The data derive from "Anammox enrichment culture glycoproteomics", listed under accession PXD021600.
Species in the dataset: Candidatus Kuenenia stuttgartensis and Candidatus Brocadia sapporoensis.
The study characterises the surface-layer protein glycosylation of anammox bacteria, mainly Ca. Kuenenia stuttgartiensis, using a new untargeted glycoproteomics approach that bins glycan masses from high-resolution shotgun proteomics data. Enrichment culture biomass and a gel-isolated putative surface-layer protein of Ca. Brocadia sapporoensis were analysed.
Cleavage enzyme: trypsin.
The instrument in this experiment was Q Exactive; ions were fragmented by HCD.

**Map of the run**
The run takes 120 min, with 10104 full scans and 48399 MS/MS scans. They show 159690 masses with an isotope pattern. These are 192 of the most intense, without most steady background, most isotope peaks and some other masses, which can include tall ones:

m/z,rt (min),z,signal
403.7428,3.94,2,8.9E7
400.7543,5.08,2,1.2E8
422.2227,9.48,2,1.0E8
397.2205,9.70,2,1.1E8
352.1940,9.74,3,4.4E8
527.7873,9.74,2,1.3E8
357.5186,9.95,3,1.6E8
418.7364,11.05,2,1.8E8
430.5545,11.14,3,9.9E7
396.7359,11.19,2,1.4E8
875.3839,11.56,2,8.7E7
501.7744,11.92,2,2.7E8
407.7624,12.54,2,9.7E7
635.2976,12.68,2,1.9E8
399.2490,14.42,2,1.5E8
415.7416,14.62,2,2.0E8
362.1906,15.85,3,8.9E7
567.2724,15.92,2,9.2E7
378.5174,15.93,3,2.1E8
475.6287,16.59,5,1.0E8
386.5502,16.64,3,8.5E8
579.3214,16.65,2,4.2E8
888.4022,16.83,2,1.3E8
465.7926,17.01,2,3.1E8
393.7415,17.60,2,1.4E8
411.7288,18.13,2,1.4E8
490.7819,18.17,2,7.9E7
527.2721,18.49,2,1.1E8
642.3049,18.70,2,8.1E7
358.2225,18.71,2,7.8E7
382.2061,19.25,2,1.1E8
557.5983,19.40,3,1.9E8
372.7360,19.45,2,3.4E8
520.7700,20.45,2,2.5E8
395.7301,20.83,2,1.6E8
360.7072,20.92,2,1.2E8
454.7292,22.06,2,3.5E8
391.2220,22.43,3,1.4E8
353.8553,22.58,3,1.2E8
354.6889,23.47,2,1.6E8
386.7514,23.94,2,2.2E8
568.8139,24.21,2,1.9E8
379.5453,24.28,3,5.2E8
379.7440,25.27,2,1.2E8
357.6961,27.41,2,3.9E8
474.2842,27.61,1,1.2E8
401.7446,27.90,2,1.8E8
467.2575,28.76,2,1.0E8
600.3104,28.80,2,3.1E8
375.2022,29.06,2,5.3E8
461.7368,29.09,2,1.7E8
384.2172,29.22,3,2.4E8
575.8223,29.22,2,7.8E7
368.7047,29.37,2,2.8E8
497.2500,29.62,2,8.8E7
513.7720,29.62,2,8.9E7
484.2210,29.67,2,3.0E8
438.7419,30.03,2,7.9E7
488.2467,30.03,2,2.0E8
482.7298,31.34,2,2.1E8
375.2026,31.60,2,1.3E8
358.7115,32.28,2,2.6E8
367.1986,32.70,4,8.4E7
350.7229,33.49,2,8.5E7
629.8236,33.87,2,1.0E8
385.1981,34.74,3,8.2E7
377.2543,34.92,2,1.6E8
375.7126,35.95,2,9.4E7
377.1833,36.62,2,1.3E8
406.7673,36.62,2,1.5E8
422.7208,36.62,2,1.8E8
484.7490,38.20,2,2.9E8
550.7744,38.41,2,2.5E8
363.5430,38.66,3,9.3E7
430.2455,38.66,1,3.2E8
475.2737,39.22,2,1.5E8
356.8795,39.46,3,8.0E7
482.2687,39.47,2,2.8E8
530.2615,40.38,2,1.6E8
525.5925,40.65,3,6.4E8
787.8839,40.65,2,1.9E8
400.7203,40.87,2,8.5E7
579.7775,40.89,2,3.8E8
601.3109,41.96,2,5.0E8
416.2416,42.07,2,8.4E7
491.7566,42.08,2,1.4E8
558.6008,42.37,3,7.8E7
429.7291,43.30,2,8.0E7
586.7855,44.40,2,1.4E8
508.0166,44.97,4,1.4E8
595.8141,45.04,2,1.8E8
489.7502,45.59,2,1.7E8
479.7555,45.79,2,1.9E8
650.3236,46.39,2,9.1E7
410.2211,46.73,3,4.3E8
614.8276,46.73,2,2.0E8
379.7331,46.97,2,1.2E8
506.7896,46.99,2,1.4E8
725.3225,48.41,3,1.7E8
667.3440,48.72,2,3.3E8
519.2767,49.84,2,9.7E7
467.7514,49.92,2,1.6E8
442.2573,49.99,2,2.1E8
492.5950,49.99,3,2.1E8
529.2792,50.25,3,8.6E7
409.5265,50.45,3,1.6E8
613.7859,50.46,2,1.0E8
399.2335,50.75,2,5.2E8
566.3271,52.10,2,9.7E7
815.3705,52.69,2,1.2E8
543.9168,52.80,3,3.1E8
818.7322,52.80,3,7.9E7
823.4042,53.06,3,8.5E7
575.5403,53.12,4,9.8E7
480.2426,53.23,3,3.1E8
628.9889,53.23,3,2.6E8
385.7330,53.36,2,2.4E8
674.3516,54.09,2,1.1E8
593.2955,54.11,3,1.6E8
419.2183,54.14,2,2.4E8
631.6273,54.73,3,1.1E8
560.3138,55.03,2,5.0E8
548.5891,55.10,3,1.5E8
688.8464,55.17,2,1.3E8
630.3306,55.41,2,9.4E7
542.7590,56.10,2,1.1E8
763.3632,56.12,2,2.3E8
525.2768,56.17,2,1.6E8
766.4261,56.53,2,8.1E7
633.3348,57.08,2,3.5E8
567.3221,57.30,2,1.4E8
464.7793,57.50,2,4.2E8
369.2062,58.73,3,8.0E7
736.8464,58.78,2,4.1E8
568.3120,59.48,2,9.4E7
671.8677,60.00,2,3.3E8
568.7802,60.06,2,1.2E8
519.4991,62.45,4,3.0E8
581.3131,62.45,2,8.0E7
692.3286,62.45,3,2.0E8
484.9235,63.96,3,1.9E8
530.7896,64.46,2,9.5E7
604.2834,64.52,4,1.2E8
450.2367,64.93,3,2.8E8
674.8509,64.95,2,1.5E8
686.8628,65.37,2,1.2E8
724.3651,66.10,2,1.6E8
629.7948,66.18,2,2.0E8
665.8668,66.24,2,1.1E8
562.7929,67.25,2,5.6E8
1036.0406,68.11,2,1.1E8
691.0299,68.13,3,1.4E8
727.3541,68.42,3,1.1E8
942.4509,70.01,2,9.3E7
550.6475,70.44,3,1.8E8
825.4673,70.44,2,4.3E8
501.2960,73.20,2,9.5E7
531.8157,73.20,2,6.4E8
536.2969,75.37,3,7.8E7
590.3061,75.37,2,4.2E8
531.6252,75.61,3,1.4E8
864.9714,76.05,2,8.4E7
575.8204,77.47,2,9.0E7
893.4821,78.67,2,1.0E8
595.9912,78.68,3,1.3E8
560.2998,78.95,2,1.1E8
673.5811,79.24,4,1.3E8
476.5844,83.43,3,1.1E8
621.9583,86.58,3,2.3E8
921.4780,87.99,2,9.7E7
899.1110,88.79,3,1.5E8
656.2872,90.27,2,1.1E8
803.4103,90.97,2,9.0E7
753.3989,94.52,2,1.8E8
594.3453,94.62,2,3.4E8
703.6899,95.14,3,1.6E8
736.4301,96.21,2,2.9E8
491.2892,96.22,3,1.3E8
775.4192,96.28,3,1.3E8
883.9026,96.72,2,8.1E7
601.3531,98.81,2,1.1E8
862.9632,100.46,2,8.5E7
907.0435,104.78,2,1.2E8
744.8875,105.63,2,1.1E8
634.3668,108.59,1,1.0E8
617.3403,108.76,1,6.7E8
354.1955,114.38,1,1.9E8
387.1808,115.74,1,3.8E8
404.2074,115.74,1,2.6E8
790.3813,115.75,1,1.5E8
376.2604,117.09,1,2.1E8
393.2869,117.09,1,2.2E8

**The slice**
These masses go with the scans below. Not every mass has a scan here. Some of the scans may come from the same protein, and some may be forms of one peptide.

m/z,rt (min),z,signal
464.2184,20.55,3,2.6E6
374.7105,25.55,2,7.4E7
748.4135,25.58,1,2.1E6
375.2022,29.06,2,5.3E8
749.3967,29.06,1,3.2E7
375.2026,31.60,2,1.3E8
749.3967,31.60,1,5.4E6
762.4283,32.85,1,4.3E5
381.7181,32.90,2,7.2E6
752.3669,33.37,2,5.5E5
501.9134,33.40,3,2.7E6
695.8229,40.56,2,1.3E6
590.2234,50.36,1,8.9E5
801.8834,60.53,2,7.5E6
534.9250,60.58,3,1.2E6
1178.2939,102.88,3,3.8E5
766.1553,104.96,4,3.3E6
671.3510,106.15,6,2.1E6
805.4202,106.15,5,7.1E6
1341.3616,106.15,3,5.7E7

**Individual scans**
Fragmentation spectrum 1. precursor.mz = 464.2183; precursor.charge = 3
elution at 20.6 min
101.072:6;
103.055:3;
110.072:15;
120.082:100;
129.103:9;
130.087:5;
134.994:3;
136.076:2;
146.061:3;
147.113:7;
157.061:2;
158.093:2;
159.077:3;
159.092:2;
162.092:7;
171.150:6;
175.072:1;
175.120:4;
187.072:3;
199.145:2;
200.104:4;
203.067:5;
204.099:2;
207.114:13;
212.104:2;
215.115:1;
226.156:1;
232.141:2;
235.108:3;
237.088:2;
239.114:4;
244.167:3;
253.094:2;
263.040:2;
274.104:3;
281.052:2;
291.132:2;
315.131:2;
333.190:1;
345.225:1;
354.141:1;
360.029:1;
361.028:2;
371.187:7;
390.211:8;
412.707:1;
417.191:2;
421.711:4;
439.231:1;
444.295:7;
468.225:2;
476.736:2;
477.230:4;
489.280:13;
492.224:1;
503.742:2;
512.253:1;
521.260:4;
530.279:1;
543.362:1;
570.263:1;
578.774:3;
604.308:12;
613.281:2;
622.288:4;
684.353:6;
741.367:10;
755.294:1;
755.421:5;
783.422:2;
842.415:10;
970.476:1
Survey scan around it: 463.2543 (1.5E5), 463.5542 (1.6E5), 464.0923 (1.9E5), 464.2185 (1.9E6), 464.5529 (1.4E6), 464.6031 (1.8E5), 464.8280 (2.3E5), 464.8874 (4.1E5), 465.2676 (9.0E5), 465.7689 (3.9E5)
Putative peptide: FSDAQTHDVGTGR
Conf.: high, 99%
Protein: Hydrazine synthase subunit gamma (kuste2860, Q1Q0T3, Kuenenia stuttgartiensis)
Interpreted peaks: 101.07 is immonium Q, 110.07 is immonium H, 120.08 is immonium F, 158.09 is y1-NH3, 159.08 is internal-GT, 175.07 is internal-SD-CO, 175.12 is y1, 187.07 is internal-DA, 200.10 is internal-AQ, 203.07 is internal-SD, 207.11 is a2, 215.12 is y2-NH3, 232.14 is y2, 235.11 is b2, 239.11 is internal-TH, 253.09 is internal-HD, 274.10 is internal-SDA, 315.13 is internal-DAQ, 333.19 is y3, 354.14 is internal-THD, 371.19 is y7(2+), 390.21 is y4, 412.71 is y8-H2O(2+), 421.71 is y8(2+), 476.74 is y9-H2O(2+), 477.23 is y9-NH3(2+), 489.28 is y5, 512.25 is y10-H2O(2+), 521.26 is y10(2+), 570.26 is y11-NH3(2+), 578.77 is y11(2+), 604.31 is y6, 613.28 is y12-H2O(2+), 622.29 is y12(2+), 741.37 is y7, 842.42 is y8, 970.48 is y9

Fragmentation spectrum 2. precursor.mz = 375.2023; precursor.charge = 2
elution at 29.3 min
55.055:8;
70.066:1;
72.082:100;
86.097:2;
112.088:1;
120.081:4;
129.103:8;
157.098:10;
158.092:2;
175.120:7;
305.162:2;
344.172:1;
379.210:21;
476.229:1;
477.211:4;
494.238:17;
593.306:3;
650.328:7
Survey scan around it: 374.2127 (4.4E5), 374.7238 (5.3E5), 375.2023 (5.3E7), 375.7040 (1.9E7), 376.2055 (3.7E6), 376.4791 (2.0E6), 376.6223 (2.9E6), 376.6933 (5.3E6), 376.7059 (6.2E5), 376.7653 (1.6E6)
Putative peptide: VGVN(+0.98)GFR
Conf.: high, 99%
Protein: Hydrazine synthase subunit gamma (kuste2860, Q1Q0T3, Kuenenia stuttgartiensis)
Interpreted peaks: 72.08 is immonium V, 112.09 is immonium R-NH3, 120.08 is immonium F, 129.10 is a2, 157.10 is b2, 158.09 is y1-NH3, 175.12 is y1, 305.16 is y2-NH3, 379.21 is y3, 476.23 is y4-H2O, 477.21 is y4-NH3, 494.24 is y4, 593.31 is y5, 650.33 is y6

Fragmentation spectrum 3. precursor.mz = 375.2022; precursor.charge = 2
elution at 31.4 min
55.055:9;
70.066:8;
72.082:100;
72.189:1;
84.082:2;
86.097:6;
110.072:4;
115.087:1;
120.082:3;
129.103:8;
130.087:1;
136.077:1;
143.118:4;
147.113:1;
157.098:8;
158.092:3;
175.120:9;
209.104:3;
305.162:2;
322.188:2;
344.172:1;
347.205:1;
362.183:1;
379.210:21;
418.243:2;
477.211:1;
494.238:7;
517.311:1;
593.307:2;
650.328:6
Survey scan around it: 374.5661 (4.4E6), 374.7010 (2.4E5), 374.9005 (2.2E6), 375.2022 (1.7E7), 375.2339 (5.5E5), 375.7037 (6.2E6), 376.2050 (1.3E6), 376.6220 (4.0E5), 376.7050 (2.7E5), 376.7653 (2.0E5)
The same precursor as scan 2, but 2 min later. The peaks in common include scan 2's b2, y1, y3, y4, y5 and y6.
Putative peptide: VGVN(+0.98)GFR
Conf.: high, 99%
Protein: Hydrazine synthase subunit gamma (kuste2860, Q1Q0T3, Kuenenia stuttgartiensis)
Interpreted peaks: 72.08 is immonium V, 120.08 is immonium F, 129.10 is a2, 157.10 is b2, 158.09 is y1-NH3, 175.12 is y1, 305.16 is y2-NH3, 322.19 is y2, 362.18 is y3-NH3, 379.21 is y3, 477.21 is y4-NH3, 494.24 is y4, 593.31 is y5, 650.33 is y6

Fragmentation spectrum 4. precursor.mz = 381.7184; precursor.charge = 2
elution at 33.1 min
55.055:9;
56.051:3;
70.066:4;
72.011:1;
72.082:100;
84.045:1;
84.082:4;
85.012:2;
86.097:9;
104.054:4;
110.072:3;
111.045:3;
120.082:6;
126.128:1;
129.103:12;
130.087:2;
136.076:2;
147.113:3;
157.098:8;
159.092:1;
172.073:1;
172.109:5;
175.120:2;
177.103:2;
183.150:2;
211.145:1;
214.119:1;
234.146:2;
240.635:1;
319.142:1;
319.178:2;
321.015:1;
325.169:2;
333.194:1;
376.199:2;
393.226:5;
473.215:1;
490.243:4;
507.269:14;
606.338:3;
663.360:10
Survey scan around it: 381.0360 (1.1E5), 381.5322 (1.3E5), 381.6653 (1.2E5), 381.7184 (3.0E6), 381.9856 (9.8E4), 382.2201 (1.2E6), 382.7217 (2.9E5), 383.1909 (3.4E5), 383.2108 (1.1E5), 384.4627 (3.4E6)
Compared with scan 2, the neutral mass is about 13.03 Da heavier. Recurring here: scan 2's b2. Shifted by that mass: that scan's y4 to 507.27, y5 to 606.34, y6 to 663.36.
Putative peptide: VGVNGFR(+14.02)
Conf.: fairly high, 85%
Protein: Hydrazine synthase subunit gamma (kuste2860, Q1Q0T3, Kuenenia stuttgartiensis)
Interpreted peaks: 72.08 is immonium V, 120.08 is immonium F, 129.10 is a2, 157.10 is b2, 172.07 is internal-NG, 172.11 is y1-NH3, 214.12 is internal-VN, 319.14 is internal-NGF, 319.18 is y2-NH3, 376.20 is y3-NH3, 393.23 is y3, 490.24 is y4-NH3, 507.27 is y4, 606.34 is y5, 663.36 is y6

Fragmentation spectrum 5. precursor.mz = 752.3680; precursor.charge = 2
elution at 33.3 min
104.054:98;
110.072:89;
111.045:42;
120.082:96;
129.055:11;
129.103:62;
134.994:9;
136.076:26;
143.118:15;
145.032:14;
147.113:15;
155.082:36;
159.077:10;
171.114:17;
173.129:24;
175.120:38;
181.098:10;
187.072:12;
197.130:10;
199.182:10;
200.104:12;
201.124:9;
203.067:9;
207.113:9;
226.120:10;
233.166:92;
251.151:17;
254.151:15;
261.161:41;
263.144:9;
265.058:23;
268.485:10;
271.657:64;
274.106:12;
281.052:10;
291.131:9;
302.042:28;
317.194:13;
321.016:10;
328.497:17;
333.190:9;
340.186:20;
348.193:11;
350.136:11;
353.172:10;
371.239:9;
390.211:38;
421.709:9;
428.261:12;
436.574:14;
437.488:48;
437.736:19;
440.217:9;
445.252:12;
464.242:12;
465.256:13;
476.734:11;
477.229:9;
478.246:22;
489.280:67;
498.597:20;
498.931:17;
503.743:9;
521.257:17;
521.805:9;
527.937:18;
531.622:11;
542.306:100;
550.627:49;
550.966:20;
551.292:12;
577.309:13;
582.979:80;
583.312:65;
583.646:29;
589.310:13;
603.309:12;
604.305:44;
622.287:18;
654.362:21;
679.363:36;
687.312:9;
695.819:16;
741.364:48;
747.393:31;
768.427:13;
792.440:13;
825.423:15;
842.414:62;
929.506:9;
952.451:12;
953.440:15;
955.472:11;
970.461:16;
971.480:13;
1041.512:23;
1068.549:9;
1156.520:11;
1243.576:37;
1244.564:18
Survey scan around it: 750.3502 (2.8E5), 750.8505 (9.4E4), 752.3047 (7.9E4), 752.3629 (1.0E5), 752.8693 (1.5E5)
Compared with scan 1, this peptide measures about 113.09 Da heavier. Recurring here: scan 1's y5, y6, y7, y8, y8(2+), y9, y10(2+) and y12(2+). Shifted by that mass: that scan's b2 to 348.19 (b3 here).
Putative peptide: LFSDAQTHDVGTGR
Conf.: high, 99%
Protein: Hydrazine synthase subunit gamma (kuste2860, Q1Q0T3, Kuenenia stuttgartiensis)
Interpreted peaks: 110.07 is immonium H, 120.08 is immonium F, 175.12 is y1, 233.17 is a2, 261.16 is b2, 274.11 is internal-SDA, 333.19 is y3, 348.19 is b3, 350.14 is internal-FSD, 390.21 is y4, 421.71 is y8(2+), 476.73 is y9-H2O(2+), 477.23 is y9-NH3(2+), 489.28 is y5, 521.26 is y10(2+), 604.31 is y6, 622.29 is y12(2+), 687.31 is y13-NH3(2+), 695.82 is y13(2+), 741.36 is y7, 842.41 is y8, 952.45 is y9-H2O, 953.44 is y9-NH3, 970.46 is y9, 1041.51 is y10, 1156.52 is y11, 1243.58 is y12

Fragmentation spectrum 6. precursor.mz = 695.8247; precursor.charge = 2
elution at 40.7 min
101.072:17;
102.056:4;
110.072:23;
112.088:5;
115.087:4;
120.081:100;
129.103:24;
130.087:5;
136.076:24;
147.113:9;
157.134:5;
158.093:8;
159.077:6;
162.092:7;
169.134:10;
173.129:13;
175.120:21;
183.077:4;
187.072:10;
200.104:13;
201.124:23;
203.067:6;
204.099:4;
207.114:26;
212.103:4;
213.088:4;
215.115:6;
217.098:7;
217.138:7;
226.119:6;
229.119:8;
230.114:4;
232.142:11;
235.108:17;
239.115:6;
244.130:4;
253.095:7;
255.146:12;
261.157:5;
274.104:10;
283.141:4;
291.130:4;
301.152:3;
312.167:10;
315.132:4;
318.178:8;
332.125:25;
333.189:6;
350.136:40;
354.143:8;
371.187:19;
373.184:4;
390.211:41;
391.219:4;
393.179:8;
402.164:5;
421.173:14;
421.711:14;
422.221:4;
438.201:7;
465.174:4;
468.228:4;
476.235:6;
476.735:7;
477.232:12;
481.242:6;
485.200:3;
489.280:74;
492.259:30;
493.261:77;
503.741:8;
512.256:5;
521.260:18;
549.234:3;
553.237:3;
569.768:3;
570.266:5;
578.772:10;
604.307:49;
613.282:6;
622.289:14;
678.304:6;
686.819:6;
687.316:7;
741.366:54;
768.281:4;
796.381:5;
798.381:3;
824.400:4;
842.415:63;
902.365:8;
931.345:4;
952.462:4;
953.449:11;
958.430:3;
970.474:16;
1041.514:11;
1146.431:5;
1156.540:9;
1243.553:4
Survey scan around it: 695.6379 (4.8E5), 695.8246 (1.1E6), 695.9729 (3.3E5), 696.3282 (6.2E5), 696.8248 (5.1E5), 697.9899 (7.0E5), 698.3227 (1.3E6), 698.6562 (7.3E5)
The same neutral mass as scan 1, at another charge, but 20 min later. Recurring here: that scan's y7, y7(2+), y8, y8(2+), y9, y10(2+), y11(2+) and y12(2+).
Putative peptide: FSDAQTHDVGTGR
Conf.: high, 99%
Protein: Hydrazine synthase subunit gamma (kuste2860, Q1Q0T3, Kuenenia stuttgartiensis)
Interpreted peaks: 101.07 is immonium Q, 110.07 is immonium H, 112.09 is immonium R-NH3, 120.08 is immonium F, 158.09 is y1-NH3, 159.08 is internal-GT, 175.12 is y1, 187.07 is internal-DA, 200.10 is internal-AQ, 203.07 is internal-SD, 207.11 is a2, 212.10 is internal-QT-H2O, 215.12 is y2-NH3, 217.10 is b2-H2O, 230.11 is internal-QT, 232.14 is y2, 235.11 is b2, 239.12 is internal-TH, 253.10 is internal-HD, 274.10 is internal-SDA, 283.14 is internal-AQT-H2O, 301.15 is internal-AQT, 315.13 is internal-DAQ, 332.13 is b3-H2O, 333.19 is y3, 350.14 is b3, 354.14 is internal-THD, 371.19 is y7(2+), 373.18 is y4-NH3, 390.21 is y4, 393.18 is a4, 402.16 is internal-SDAQ, 421.17 is b4, 421.71 is y8(2+), 476.74 is y9-H2O(2+), 477.23 is y9-NH3(2+), 489.28 is y5, 512.26 is y10-H2O(2+), 521.26 is y10(2+), 549.23 is b5, 569.77 is y11-H2O(2+), 570.27 is y11-NH3(2+), 578.77 is y11(2+), 604.31 is y6, 613.28 is y12-H2O(2+), 622.29 is y12(2+), 686.82 is prec-H2O(2+), 687.32 is prec-NH3(2+), 741.37 is y7, 824.40 is y8-H2O, 842.42 is y8, 902.37 is b8, 952.46 is y9-H2O, 953.45 is y9-NH3, 970.47 is y9, 1041.51 is y10, 1156.54 is y11

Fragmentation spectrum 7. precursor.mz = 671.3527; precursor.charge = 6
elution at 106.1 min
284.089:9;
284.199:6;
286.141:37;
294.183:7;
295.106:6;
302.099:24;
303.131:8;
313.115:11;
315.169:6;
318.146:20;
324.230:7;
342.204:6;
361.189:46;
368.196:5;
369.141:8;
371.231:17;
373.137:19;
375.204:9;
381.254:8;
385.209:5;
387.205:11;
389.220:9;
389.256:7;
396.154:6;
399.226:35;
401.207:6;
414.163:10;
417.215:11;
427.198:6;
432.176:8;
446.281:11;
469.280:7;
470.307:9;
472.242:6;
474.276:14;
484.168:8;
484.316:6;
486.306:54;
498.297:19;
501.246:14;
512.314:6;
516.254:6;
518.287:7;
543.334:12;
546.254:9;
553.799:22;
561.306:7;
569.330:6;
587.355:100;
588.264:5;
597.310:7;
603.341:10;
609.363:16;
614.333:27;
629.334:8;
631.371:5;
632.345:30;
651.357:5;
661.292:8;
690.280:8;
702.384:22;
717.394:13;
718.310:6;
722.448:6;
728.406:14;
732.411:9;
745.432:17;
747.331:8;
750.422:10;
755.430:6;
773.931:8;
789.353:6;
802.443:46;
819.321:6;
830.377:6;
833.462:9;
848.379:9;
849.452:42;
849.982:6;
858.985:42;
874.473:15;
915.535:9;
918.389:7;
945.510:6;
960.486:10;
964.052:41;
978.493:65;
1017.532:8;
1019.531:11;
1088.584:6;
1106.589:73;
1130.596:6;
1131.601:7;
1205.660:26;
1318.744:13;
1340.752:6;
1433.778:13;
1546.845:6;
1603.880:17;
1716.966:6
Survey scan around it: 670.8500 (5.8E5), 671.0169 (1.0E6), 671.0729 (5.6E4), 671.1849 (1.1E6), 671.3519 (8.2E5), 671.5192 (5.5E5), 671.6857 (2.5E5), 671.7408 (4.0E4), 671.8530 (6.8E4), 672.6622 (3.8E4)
Putative peptide: VFNISALEAGEDPYGVESNTPIIGLDLVKEFDTPTLR with an M+3 precursor
Conf.: fairly high, 95%
Protein: Hydrazine synthase subunit gamma (kuste2860, Q1Q0T3, Kuenenia stuttgartiensis)
Interpreted peaks: 284.09 is internal-GED-H2O, 284.20 is internal-IIG, 286.14 is internal-GVE, 294.18 is y5(2+), 302.10 is internal-GED, 303.13 is internal-SNT, 315.17 is internal-NIS, 318.15 is internal-PYG, 324.23 is internal-PII, 342.20 is internal-LDL, 361.19 is b3, 373.14 is internal-AGED, 375.20 is internal-FNI, 381.25 is internal-PIIG, 385.21 is internal-ALEA, 389.26 is y3, 399.23 is internal-IGLD, 401.21 is internal-SALE, 417.22 is internal-PYGV, 432.18 is internal-ESNT, 446.28 is a4, 469.28 is y4-NH3, 474.28 is b4, 486.31 is y4, 553.80 is y9(2+), 561.31 is b5, 587.36 is y5, 603.34 is y10(2+), 609.36 is internal-PIIGLD, 614.33 is b6-H2O, 632.35 is b6, 651.36 is y11-NH3(2+), 702.38 is y6, 717.39 is y12(2+), 728.41 is b7-NH3, 745.43 is b7, 773.93 is y13(2+), 802.44 is y14(2+), 849.45 is y7, 849.98 is y15-H2O(2+), 858.99 is y15(2+), 874.47 is b8, 915.54 is y16(2+), 945.51 is b9, 960.49 is y8-H2O, 964.05 is y17(2+), 978.49 is y8, 1088.58 is y9-H2O, 1106.59 is y9, 1205.66 is y10, 1318.74 is y11, 1433.78 is y12, 1546.85 is y13, 1603.88 is y14, 1716.97 is y15

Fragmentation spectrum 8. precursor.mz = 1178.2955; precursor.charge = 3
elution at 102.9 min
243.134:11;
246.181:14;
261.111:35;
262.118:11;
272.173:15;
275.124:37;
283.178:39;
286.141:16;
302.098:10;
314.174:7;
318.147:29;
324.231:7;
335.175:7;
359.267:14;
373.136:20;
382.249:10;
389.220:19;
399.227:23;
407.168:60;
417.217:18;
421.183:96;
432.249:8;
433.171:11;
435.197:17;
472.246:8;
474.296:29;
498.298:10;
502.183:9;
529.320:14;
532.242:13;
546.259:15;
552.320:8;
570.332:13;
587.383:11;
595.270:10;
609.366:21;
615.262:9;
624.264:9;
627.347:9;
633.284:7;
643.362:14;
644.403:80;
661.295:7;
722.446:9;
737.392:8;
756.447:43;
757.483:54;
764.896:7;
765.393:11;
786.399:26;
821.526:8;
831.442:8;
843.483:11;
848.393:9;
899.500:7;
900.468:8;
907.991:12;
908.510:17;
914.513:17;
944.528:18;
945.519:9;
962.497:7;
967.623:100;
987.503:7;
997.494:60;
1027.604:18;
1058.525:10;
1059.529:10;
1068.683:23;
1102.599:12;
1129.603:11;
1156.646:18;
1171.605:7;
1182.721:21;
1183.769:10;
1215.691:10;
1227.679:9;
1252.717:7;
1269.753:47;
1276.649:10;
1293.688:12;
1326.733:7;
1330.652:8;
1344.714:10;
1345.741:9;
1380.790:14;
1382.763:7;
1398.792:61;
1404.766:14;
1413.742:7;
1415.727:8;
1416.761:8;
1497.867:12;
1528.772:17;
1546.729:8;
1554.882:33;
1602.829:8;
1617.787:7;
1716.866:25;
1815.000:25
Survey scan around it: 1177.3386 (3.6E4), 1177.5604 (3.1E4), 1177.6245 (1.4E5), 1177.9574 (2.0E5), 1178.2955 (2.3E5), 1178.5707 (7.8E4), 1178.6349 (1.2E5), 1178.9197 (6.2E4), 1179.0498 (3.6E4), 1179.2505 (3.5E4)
Putative peptide: STPGKVFNISALEAGEDPYGVESNTPIIGLDLVK with an M+2 precursor
Conf.: high, 99%
Protein: Hydrazine synthase subunit gamma (kuste2860, Q1Q0T3, Kuenenia stuttgartiensis)
Interpreted peaks: 246.18 is y2, 283.18 is internal-PGK, 286.14 is b3, 302.10 is internal-GED, 314.17 is internal-ALE, 318.15 is internal-PYG, 324.23 is internal-PII, 359.27 is y3, 373.14 is internal-AGED, 382.25 is internal-PGKV, 399.23 is internal-IGLD, 417.22 is internal-PYGV, 433.17 is internal-DPYG, 474.30 is y4, 529.32 is internal-PGKVF, 546.26 is internal-PYGVE, 552.32 is b6-H2O, 570.33 is b6, 587.38 is y5, 609.37 is internal-PIIGLD, 643.36 is internal-PGKVFN, 644.40 is y6, 757.48 is y7, 831.44 is b8, 899.50 is y17-NH3(2+), 907.99 is y17(2+), 944.53 is b9, 967.62 is y9, 1058.53 is b21-NH3(2+), 1068.68 is y10, 1102.60 is b11, 1171.61 is prec-H2O(3+), 1182.72 is y11, 1215.69 is b12, 1252.72 is y12-NH3, 1269.75 is y12, 1326.73 is b13-H2O, 1344.71 is b13, 1380.79 is y13-H2O, 1398.79 is y13, 1497.87 is y14, 1554.88 is y15, 1716.87 is b17, 1815.00 is y17

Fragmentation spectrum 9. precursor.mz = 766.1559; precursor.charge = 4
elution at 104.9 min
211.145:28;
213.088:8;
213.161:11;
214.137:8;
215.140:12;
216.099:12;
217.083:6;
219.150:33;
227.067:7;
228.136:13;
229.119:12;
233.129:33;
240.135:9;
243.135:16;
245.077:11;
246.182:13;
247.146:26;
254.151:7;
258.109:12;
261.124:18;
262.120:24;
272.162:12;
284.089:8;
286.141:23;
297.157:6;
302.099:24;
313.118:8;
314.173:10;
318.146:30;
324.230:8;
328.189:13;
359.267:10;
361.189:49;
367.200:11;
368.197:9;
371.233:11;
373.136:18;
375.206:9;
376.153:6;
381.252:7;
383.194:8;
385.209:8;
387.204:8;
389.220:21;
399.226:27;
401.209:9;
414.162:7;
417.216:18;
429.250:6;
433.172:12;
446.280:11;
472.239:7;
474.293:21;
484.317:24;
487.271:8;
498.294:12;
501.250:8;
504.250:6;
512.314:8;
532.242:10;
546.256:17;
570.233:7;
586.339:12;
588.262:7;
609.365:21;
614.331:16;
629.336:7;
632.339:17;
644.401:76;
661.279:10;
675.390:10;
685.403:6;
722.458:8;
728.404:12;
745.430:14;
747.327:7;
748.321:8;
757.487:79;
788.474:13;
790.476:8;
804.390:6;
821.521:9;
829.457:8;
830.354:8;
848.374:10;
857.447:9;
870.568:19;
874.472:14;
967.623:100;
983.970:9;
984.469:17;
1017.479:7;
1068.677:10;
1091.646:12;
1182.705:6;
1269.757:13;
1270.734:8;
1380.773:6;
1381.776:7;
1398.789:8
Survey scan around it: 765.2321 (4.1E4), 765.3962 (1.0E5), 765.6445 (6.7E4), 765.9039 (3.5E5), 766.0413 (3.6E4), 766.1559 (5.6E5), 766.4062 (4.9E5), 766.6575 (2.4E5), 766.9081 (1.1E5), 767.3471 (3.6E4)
Putative peptide: VFNISALEAGEDPYGVESNTPIIGLDLVK with an M+1 precursor
Conf.: high, 99%
Protein: Hydrazine synthase subunit gamma (kuste2860, Q1Q0T3, Kuenenia stuttgartiensis)
Interpreted peaks: 219.15 is a2, 246.18 is y2, 247.15 is b2, 254.15 is internal-ISA-H2O, 258.11 is internal-EAG, 272.16 is internal-ISA, 284.09 is internal-GED-H2O, 286.14 is internal-GVE, 302.10 is internal-GED, 314.17 is internal-ALE, 318.15 is internal-PYG, 324.23 is internal-PII, 328.19 is internal-DLV, 359.27 is y3, 361.19 is b3, 373.14 is internal-AGED, 375.21 is internal-FNI, 376.15 is internal-DPY, 381.25 is internal-PIIG, 385.21 is internal-ALEA, 399.23 is internal-IGLD, 401.21 is internal-SALE, 417.22 is internal-PYGV, 433.17 is internal-DPYG, 474.29 is y4, 484.32 is y9(2+), 546.26 is internal-PYGVE, 609.37 is internal-PIIGLD, 614.33 is b6-H2O, 632.34 is b6, 644.40 is y6, 728.40 is b7-NH3, 745.43 is b7, 757.49 is y7, 857.45 is b8-NH3, 870.57 is y8, 874.47 is b8, 967.62 is y9, 1068.68 is y10, 1182.71 is y11, 1269.76 is y12, 1380.77 is y13-H2O, 1381.78 is y13-NH3, 1398.79 is y13

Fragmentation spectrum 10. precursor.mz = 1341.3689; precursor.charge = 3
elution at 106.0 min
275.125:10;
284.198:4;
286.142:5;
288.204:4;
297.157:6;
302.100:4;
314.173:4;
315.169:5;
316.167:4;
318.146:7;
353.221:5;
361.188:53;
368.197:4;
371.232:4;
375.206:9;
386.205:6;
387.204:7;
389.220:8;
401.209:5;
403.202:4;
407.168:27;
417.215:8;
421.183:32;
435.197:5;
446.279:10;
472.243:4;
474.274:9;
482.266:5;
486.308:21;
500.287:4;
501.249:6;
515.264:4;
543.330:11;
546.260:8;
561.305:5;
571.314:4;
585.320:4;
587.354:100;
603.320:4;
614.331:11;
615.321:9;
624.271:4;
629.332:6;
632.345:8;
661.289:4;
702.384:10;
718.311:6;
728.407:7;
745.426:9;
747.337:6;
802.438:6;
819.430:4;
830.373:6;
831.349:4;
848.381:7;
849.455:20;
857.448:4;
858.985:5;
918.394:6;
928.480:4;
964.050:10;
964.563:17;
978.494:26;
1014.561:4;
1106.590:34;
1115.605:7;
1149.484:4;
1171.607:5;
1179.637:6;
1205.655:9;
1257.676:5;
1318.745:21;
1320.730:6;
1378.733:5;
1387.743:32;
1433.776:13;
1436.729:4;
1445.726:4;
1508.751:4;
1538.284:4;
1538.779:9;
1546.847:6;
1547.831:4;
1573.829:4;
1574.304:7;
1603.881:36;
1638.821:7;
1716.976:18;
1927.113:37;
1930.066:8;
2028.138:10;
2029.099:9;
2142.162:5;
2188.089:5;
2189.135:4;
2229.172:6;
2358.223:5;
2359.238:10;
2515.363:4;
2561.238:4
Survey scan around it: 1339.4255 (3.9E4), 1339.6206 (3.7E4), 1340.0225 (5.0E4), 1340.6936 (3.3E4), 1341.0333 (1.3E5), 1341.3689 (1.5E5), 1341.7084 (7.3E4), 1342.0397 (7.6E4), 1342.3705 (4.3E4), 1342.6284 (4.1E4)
Putative peptide: VFNISALEAGEDPYGVESNTPIIGLDLVKEFDTPTLR with an M+2 precursor
Conf.: fairly high, 85%
Competing matches: VFNISALEAGEDPYGVESN(+0.98)TPIIGLDLVKEFDTPTLR with an M+1 precursor (very low, 15%)
The extra dalton could be deamidation or an isotope peak.
Protein: Hydrazine synthase subunit gamma (kuste2860, Q1Q0T3, Kuenenia stuttgartiensis)
Interpreted peaks (first sequence): 284.20 is internal-IIG, 286.14 is internal-GVE, 288.20 is y2, 297.16 is internal-NIS-H2O, 302.10 is internal-GED, 314.17 is internal-ALE, 315.17 is internal-NIS, 318.15 is internal-PYG, 361.19 is b3, 375.21 is internal-FNI, 386.21 is internal-NISA, 417.22 is internal-PYGV, 446.28 is a4, 474.27 is b4, 486.31 is y4, 546.26 is internal-PYGVE, 561.31 is b5, 587.35 is y5, 614.33 is b6-H2O, 615.32 is b6-NH3, 632.35 is b6, 702.38 is y6, 728.41 is b7-NH3, 745.43 is b7, 802.44 is y14(2+), 849.46 is y7, 857.45 is b8-NH3, 858.99 is y15(2+), 928.48 is b9-NH3, 964.05 is y17(2+), 978.49 is y8, 1014.56 is y18(2+), 1106.59 is y9, 1179.64 is y21(2+), 1205.66 is y10, 1257.68 is y23(2+), 1318.75 is y11, 1378.73 is y25-H2O(2+), 1387.74 is y25(2+), 1433.78 is y12, 1436.73 is y26-NH3(2+), 1538.28 is y28(2+), 1538.78 is y28(2+) iso1, 1546.85 is y13, 1573.83 is y29(2+), 1603.88 is y14, 1716.98 is y15, 1927.11 is y17, 2028.14 is y18, 2142.16 is y19, 2358.22 is y21, 2359.24 is y21 iso1

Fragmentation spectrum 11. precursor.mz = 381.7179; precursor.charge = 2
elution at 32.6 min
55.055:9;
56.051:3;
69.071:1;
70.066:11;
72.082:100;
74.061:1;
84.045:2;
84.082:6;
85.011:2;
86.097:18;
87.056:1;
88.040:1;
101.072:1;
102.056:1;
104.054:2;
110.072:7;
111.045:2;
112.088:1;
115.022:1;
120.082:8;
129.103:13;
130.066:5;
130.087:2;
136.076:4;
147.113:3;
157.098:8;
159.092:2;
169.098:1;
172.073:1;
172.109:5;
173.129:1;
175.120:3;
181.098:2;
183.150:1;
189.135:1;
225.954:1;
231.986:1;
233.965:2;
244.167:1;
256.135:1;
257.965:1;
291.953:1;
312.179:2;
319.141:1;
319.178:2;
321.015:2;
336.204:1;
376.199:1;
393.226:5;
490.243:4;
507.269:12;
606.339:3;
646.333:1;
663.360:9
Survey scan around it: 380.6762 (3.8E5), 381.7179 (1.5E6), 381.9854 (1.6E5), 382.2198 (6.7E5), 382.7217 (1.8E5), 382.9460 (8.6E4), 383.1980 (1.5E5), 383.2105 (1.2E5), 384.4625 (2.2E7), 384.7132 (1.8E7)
The same precursor as scan 4 and at about the same time. The peaks in common include that scan's b2, y3, y4, y5 and y6.
Putative peptide: VGVNGFR(+14.02)
Conf.: fairly high, 90%
Protein: Hydrazine synthase subunit gamma (kuste2860, Q1Q0T3, Kuenenia stuttgartiensis)
Interpreted peaks: 72.08 is immonium V, 87.06 is immonium N, 120.08 is immonium F, 129.10 is a2, 157.10 is b2, 172.07 is internal-NG, 172.11 is y1-NH3, 189.14 is y1, 319.14 is internal-NGF, 319.18 is y2-NH3, 336.20 is y2, 376.20 is y3-NH3, 393.23 is y3, 490.24 is y4-NH3, 507.27 is y4, 606.34 is y5, 646.33 is y6-NH3, 663.36 is y6

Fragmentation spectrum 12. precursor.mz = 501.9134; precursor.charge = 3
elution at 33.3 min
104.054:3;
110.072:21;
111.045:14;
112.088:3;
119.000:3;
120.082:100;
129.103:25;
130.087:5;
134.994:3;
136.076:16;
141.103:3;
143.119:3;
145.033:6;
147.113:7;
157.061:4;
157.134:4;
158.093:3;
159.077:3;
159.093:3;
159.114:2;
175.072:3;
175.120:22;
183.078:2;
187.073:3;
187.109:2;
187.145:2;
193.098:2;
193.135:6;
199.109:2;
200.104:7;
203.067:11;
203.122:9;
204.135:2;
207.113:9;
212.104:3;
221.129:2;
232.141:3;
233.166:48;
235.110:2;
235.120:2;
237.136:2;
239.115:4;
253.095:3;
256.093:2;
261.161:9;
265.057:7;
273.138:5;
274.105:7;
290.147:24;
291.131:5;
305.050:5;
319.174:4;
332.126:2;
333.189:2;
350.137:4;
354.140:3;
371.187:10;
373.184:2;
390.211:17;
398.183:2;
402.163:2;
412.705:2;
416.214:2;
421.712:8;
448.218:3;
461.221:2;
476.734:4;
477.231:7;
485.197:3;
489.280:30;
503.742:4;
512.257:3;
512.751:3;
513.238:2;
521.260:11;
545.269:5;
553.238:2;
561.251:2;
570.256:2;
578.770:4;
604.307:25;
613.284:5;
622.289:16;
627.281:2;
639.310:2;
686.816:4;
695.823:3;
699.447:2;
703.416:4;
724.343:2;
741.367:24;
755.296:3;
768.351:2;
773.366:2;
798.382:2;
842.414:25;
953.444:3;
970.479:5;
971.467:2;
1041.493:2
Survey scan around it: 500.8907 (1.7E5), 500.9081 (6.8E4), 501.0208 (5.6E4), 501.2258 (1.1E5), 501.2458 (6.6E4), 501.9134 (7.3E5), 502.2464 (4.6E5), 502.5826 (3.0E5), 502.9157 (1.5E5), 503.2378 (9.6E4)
Same neutral mass as scan 5, at another charge and at about the same time. Recurring here: that scan's y6, y7, y8, y8(2+), y9, y10(2+), y12(2+) and y13(2+).
Putative peptide: LFSDAQTHDVGTGR
Conf.: high, 99%
Protein: Hydrazine synthase subunit gamma (kuste2860, Q1Q0T3, Kuenenia stuttgartiensis)
Interpreted peaks: 110.07 is immonium H, 112.09 is immonium R-NH3, 120.08 is immonium F, 158.09 is y1-NH3, 159.08 is internal-GT, 175.07 is internal-SD-CO, 175.12 is y1, 187.07 is internal-DA, 200.10 is internal-AQ, 203.07 is internal-SD, 207.11 is internal-FS-CO, 232.14 is y2, 233.17 is a2, 235.11 is internal-FS, 239.12 is internal-TH, 253.10 is internal-HD, 256.09 is internal-SDA-H2O, 261.16 is b2, 274.11 is internal-SDA, 332.13 is internal-FSD-H2O, 333.19 is y3, 350.14 is internal-FSD, 354.14 is internal-THD, 371.19 is y7(2+), 373.18 is y4-NH3, 390.21 is y4, 402.16 is internal-SDAQ, 412.71 is y8-H2O(2+), 421.71 is y8(2+), 476.73 is y9-H2O(2+), 477.23 is y9-NH3(2+), 489.28 is y5, 512.26 is y10-H2O(2+), 512.75 is y10-NH3(2+), 521.26 is y10(2+), 570.26 is y11-NH3(2+), 578.77 is y11(2+), 604.31 is y6, 613.28 is y12-H2O(2+), 622.29 is y12(2+), 686.82 is y13-H2O(2+), 695.82 is y13(2+), 724.34 is y7-NH3, 741.37 is y7, 842.41 is y8, 953.44 is y9-NH3, 970.48 is y9

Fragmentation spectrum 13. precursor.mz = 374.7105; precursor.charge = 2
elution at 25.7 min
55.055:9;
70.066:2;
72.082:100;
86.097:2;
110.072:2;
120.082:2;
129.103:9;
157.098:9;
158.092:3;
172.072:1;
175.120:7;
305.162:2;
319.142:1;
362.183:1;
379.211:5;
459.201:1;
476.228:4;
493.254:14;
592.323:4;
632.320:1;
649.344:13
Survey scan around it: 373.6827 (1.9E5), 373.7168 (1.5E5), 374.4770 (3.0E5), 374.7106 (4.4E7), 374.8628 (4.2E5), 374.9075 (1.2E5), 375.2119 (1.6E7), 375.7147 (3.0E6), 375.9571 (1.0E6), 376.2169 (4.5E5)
Relative to scan 3, this peptide measures about 0.98 Da lighter. The peaks in common include scan 3's b2, y1 and y3. Moved by the same mass: that scan's y4 to 493.25, y5 to 592.32, y6 to 649.34.
Putative peptide: VGVNGFR
Conf.: high, 99%
Protein: Hydrazine synthase subunit gamma (kuste2860, Q1Q0T3, Kuenenia stuttgartiensis)
Interpreted peaks: 72.08 is immonium V, 120.08 is immonium F, 129.10 is a2, 157.10 is b2, 158.09 is y1-NH3, 172.07 is internal-NG, 175.12 is y1, 305.16 is y2-NH3, 319.14 is internal-NGF, 362.18 is y3-NH3, 379.21 is y3, 476.23 is y4-NH3, 493.25 is y4, 592.32 is y5, 632.32 is y6-NH3, 649.34 is y6

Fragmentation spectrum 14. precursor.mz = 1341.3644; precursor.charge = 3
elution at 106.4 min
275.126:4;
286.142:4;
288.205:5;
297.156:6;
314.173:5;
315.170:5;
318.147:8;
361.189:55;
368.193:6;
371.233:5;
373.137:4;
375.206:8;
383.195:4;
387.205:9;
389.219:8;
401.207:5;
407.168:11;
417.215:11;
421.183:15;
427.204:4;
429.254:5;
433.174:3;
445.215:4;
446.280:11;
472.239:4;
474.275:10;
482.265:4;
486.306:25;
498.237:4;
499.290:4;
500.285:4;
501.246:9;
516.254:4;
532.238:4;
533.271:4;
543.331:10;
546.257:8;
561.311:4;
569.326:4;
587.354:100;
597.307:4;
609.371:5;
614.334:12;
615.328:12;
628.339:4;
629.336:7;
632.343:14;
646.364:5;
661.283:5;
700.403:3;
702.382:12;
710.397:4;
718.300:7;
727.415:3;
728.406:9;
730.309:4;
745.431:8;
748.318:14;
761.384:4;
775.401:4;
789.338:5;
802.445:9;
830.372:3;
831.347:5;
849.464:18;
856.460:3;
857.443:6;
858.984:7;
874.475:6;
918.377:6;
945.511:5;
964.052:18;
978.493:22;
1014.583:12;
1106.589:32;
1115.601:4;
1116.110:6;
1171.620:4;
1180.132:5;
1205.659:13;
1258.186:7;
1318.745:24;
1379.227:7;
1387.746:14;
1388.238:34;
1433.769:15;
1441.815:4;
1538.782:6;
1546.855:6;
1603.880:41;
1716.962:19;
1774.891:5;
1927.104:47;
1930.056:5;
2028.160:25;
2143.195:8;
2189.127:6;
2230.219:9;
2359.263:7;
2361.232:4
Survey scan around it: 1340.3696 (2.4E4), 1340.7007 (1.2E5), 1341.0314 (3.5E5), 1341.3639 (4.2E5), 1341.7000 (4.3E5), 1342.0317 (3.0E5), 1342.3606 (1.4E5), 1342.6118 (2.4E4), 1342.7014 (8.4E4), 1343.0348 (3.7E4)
Putative peptide: VFNISALEAGEDPYGVESN(+0.98)TPIIGLDLVKEFDTPTLR with an M+1 precursor
Conf.: fairly high, 90%
Protein: Hydrazine synthase subunit gamma (kuste2860, Q1Q0T3, Kuenenia stuttgartiensis)
Interpreted peaks: 286.14 is internal-GVE, 288.21 is y2, 297.16 is internal-NIS-H2O, 314.17 is internal-ALE, 315.17 is internal-NIS, 318.15 is internal-PYG, 361.19 is b3, 373.14 is internal-AGED, 375.21 is internal-FNI, 401.21 is internal-SALE, 417.22 is internal-PYGV, 433.17 is internal-DPYG, 446.28 is a4, 474.28 is b4, 486.31 is y4, 546.26 is internal-PYGVE, 561.31 is b5, 587.35 is y5, 614.33 is b6-H2O, 632.34 is b6, 702.38 is y6, 727.42 is b7-H2O, 728.41 is b7-NH3, 745.43 is b7, 802.45 is y14(2+), 849.46 is y7, 856.46 is b8-H2O, 857.44 is b8-NH3, 858.98 is y15(2+), 874.48 is b8, 945.51 is b9, 964.05 is y17(2+), 978.49 is y8, 1014.58 is y18(2+), 1106.59 is y9, 1115.60 is y20(2+), 1116.11 is y20(2+) iso1, 1171.62 is y21-NH3(2+), 1180.13 is y21(2+), 1205.66 is y10, 1258.19 is y23(2+), 1318.75 is y11, 1379.23 is y25-H2O(2+), 1388.24 is y25(2+), 1433.77 is y12, 1538.78 is y28(2+), 1546.86 is y13, 1603.88 is y14, 1716.96 is y15, 1927.10 is y17, 2028.16 is y18, 2143.20 is y19, 2230.22 is y20, 2359.26 is y21

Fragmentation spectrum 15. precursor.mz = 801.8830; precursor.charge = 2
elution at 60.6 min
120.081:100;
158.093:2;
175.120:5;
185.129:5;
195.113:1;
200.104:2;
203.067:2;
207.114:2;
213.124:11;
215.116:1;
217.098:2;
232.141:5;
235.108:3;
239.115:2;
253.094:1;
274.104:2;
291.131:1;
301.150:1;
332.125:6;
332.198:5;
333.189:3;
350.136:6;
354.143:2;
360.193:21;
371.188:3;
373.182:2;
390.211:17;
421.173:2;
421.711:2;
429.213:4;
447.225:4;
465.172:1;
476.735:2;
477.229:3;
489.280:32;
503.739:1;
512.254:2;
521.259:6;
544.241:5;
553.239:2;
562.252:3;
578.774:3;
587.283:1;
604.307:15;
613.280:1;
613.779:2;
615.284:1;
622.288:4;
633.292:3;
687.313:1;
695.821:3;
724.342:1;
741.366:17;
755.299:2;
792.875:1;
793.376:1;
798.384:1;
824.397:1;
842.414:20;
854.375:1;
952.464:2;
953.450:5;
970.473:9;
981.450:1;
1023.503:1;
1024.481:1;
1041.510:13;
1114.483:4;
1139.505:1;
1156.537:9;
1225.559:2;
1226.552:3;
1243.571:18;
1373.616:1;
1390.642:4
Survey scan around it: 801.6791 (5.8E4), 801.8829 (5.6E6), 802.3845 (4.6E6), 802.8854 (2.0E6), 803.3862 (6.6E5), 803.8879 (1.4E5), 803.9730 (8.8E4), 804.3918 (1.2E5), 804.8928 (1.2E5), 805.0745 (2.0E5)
Relative to scan 5, the neutral mass is about 99.03 Da heavier. Shared peaks include scan 5's y8(2+), y9, y10, y10(2+), y11, y12, y12(2+) and y13(2+). Shifted by that mass: scan 5's b2 to 360.19 (b3 here), b3 to 447.23 (b4 here).
Putative peptide: (+27.99)-ALFSDAQTHDVGTGR
Conf.: fairly high, 90%
Protein: Hydrazine synthase subunit gamma (kuste2860, Q1Q0T3, Kuenenia stuttgartiensis)
Interpreted peaks: 120.08 is immonium F, 158.09 is y1-NH3, 175.12 is y1, 185.13 is a2, 195.11 is b2-H2O, 200.10 is internal-AQ, 203.07 is internal-SD, 207.11 is internal-FS-CO, 213.12 is b2, 215.12 is y2-NH3, 217.10 is internal-FS-H2O, 232.14 is y2, 235.11 is internal-FS, 239.12 is internal-TH, 253.09 is internal-HD, 274.10 is internal-SDA, 301.15 is internal-AQT, 332.13 is internal-FSD-H2O, 332.20 is a3, 333.19 is y3, 350.14 is internal-FSD, 354.14 is internal-THD, 360.19 is b3, 371.19 is y7(2+), 373.18 is y4-NH3, 390.21 is y4, 421.17 is internal-FSDA, 421.71 is y8(2+), 429.21 is b4-H2O, 447.23 is b4, 476.74 is y9-H2O(2+), 477.23 is y9-NH3(2+), 489.28 is y5, 512.25 is y10-H2O(2+), 521.26 is y10(2+), 544.24 is b5-H2O, 562.25 is b5, 578.77 is y11(2+), 587.28 is y6-NH3, 604.31 is y6, 613.28 is y12-H2O(2+), 613.78 is y12-NH3(2+), 615.28 is b6-H2O, 622.29 is y12(2+), 633.29 is b6, 687.31 is y13-NH3(2+), 695.82 is y13(2+), 724.34 is y7-NH3, 741.37 is y7, 792.88 is prec-H2O(2+), 793.38 is prec-NH3(2+), 824.40 is y8-H2O, 842.41 is y8, 952.46 is y9-H2O, 953.45 is y9-NH3, 970.47 is y9, 981.45 is b9-H2O, 1023.50 is y10-H2O, 1024.48 is y10-NH3, 1041.51 is y10, 1114.48 is b10, 1139.51 is y11-NH3, 1156.54 is y11, 1225.56 is y12-H2O, 1226.55 is y12-NH3, 1243.57 is y12, 1373.62 is y13-NH3, 1390.64 is y13

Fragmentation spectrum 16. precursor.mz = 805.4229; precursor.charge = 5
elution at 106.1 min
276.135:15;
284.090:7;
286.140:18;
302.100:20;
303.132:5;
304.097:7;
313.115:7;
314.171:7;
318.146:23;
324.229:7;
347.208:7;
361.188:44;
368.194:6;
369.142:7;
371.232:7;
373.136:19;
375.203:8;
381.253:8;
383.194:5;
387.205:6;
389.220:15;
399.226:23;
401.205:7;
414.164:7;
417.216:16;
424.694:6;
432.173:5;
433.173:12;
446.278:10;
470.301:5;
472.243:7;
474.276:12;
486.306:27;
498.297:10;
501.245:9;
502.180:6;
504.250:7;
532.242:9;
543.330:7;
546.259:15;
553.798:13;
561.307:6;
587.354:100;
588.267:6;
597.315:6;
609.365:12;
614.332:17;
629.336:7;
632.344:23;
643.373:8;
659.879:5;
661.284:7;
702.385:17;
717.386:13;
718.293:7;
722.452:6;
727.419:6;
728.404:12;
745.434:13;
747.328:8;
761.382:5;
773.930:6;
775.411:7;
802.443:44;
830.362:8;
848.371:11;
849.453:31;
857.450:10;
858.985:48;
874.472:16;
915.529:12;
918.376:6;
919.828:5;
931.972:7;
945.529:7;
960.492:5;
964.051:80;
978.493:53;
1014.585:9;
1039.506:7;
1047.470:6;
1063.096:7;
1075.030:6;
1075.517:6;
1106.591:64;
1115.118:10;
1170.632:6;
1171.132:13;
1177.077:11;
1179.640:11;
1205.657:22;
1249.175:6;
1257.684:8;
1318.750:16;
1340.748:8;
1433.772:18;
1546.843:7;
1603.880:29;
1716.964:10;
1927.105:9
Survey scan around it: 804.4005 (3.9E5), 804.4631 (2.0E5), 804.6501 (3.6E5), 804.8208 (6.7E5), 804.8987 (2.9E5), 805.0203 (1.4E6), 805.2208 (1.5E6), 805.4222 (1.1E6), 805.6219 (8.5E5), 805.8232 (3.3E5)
Putative peptide: VFNISALEAGEDPYGVESNTPIIGLDLVKEFDTPTLR with an M+3 precursor
Conf.: high, 99%
Protein: Hydrazine synthase subunit gamma (kuste2860, Q1Q0T3, Kuenenia stuttgartiensis)
Interpreted peaks: 284.09 is internal-GED-H2O, 286.14 is internal-GVE, 302.10 is internal-GED, 303.13 is internal-SNT, 314.17 is internal-ALE, 318.15 is internal-PYG, 324.23 is internal-PII, 361.19 is b3, 373.14 is internal-AGED, 375.20 is internal-FNI, 381.25 is internal-PIIG, 399.23 is internal-IGLD, 401.21 is internal-SALE, 417.22 is internal-PYGV, 432.17 is internal-ESNT, 433.17 is internal-DPYG, 446.28 is a4, 470.30 is internal-LVKE, 474.28 is b4, 486.31 is y4, 546.26 is internal-PYGVE, 553.80 is y9(2+), 561.31 is b5, 587.35 is y5, 609.37 is internal-PIIGLD, 614.33 is b6-H2O, 632.34 is b6, 659.88 is y11(2+), 702.39 is y6, 717.39 is y12(2+), 727.42 is b7-H2O, 728.40 is b7-NH3, 745.43 is b7, 773.93 is y13(2+), 802.44 is y14(2+), 849.45 is y7, 857.45 is b8-NH3, 858.99 is y15(2+), 874.47 is b8, 915.53 is y16(2+), 960.49 is y8-H2O, 964.05 is y17(2+), 978.49 is y8, 1014.59 is y18(2+), 1063.10 is y19-NH3(2+), 1106.59 is y9, 1115.12 is y20(2+), 1170.63 is y21-H2O(2+), 1171.13 is y21-NH3(2+), 1179.64 is y21(2+), 1205.66 is y10, 1249.18 is y23-NH3(2+), 1257.68 is y23(2+), 1318.75 is y11, 1433.77 is y12, 1546.84 is y13, 1603.88 is y14, 1716.96 is y15, 1927.11 is y17

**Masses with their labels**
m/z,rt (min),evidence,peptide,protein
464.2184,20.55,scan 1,FSDAQTHDVGTGR,kuste2860
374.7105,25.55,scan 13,VGVNGFR,kuste2860
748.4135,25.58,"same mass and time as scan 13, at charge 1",VGVNGFR,kuste2860
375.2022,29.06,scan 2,VGVN(+0.98)GFR,kuste2860
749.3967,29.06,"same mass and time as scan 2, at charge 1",VGVN(+0.98)GFR,kuste2860
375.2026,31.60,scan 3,VGVN(+0.98)GFR,kuste2860
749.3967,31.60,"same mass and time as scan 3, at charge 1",VGVN(+0.98)GFR,kuste2860
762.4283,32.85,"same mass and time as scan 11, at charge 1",VGVNGFR(+14.02),kuste2860
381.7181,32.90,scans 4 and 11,VGVNGFR(+14.02),kuste2860
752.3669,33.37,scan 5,LFSDAQTHDVGTGR,kuste2860
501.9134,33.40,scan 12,LFSDAQTHDVGTGR,kuste2860
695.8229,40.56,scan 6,FSDAQTHDVGTGR,kuste2860
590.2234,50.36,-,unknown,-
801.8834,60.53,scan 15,(+27.99)-ALFSDAQTHDVGTGR,kuste2860
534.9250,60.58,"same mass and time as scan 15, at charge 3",(+27.99)-ALFSDAQTHDVGTGR,kuste2860
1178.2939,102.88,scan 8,STPGKVFNISALEAGEDPYGVESNTPIIGLDLVK with an M+2 precursor,kuste2860
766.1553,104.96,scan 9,VFNISALEAGEDPYGVESNTPIIGLDLVK with an M+1 precursor,kuste2860
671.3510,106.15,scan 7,VFNISALEAGEDPYGVESNTPIIGLDLVKEFDTPTLR with an M+3 precursor,kuste2860
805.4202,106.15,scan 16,VFNISALEAGEDPYGVESNTPIIGLDLVKEFDTPTLR with an M+3 precursor,kuste2860
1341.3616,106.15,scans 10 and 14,VFNISALEAGEDPYGVESN(+0.98)TPIIGLDLVKEFDTPTLR with an M+1 precursor,kuste2860

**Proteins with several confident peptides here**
- Scans 1, 2, 3, 4, 5, 6, 7, 8, 9, 10, 11, 12, 13, 14, 15 and 16: 7 peptides of Hydrazine synthase subunit gamma (kuste2860, Q1Q0T3, Kuenenia stuttgartiensis). These scans cover residues 238-301 of its 353 residues.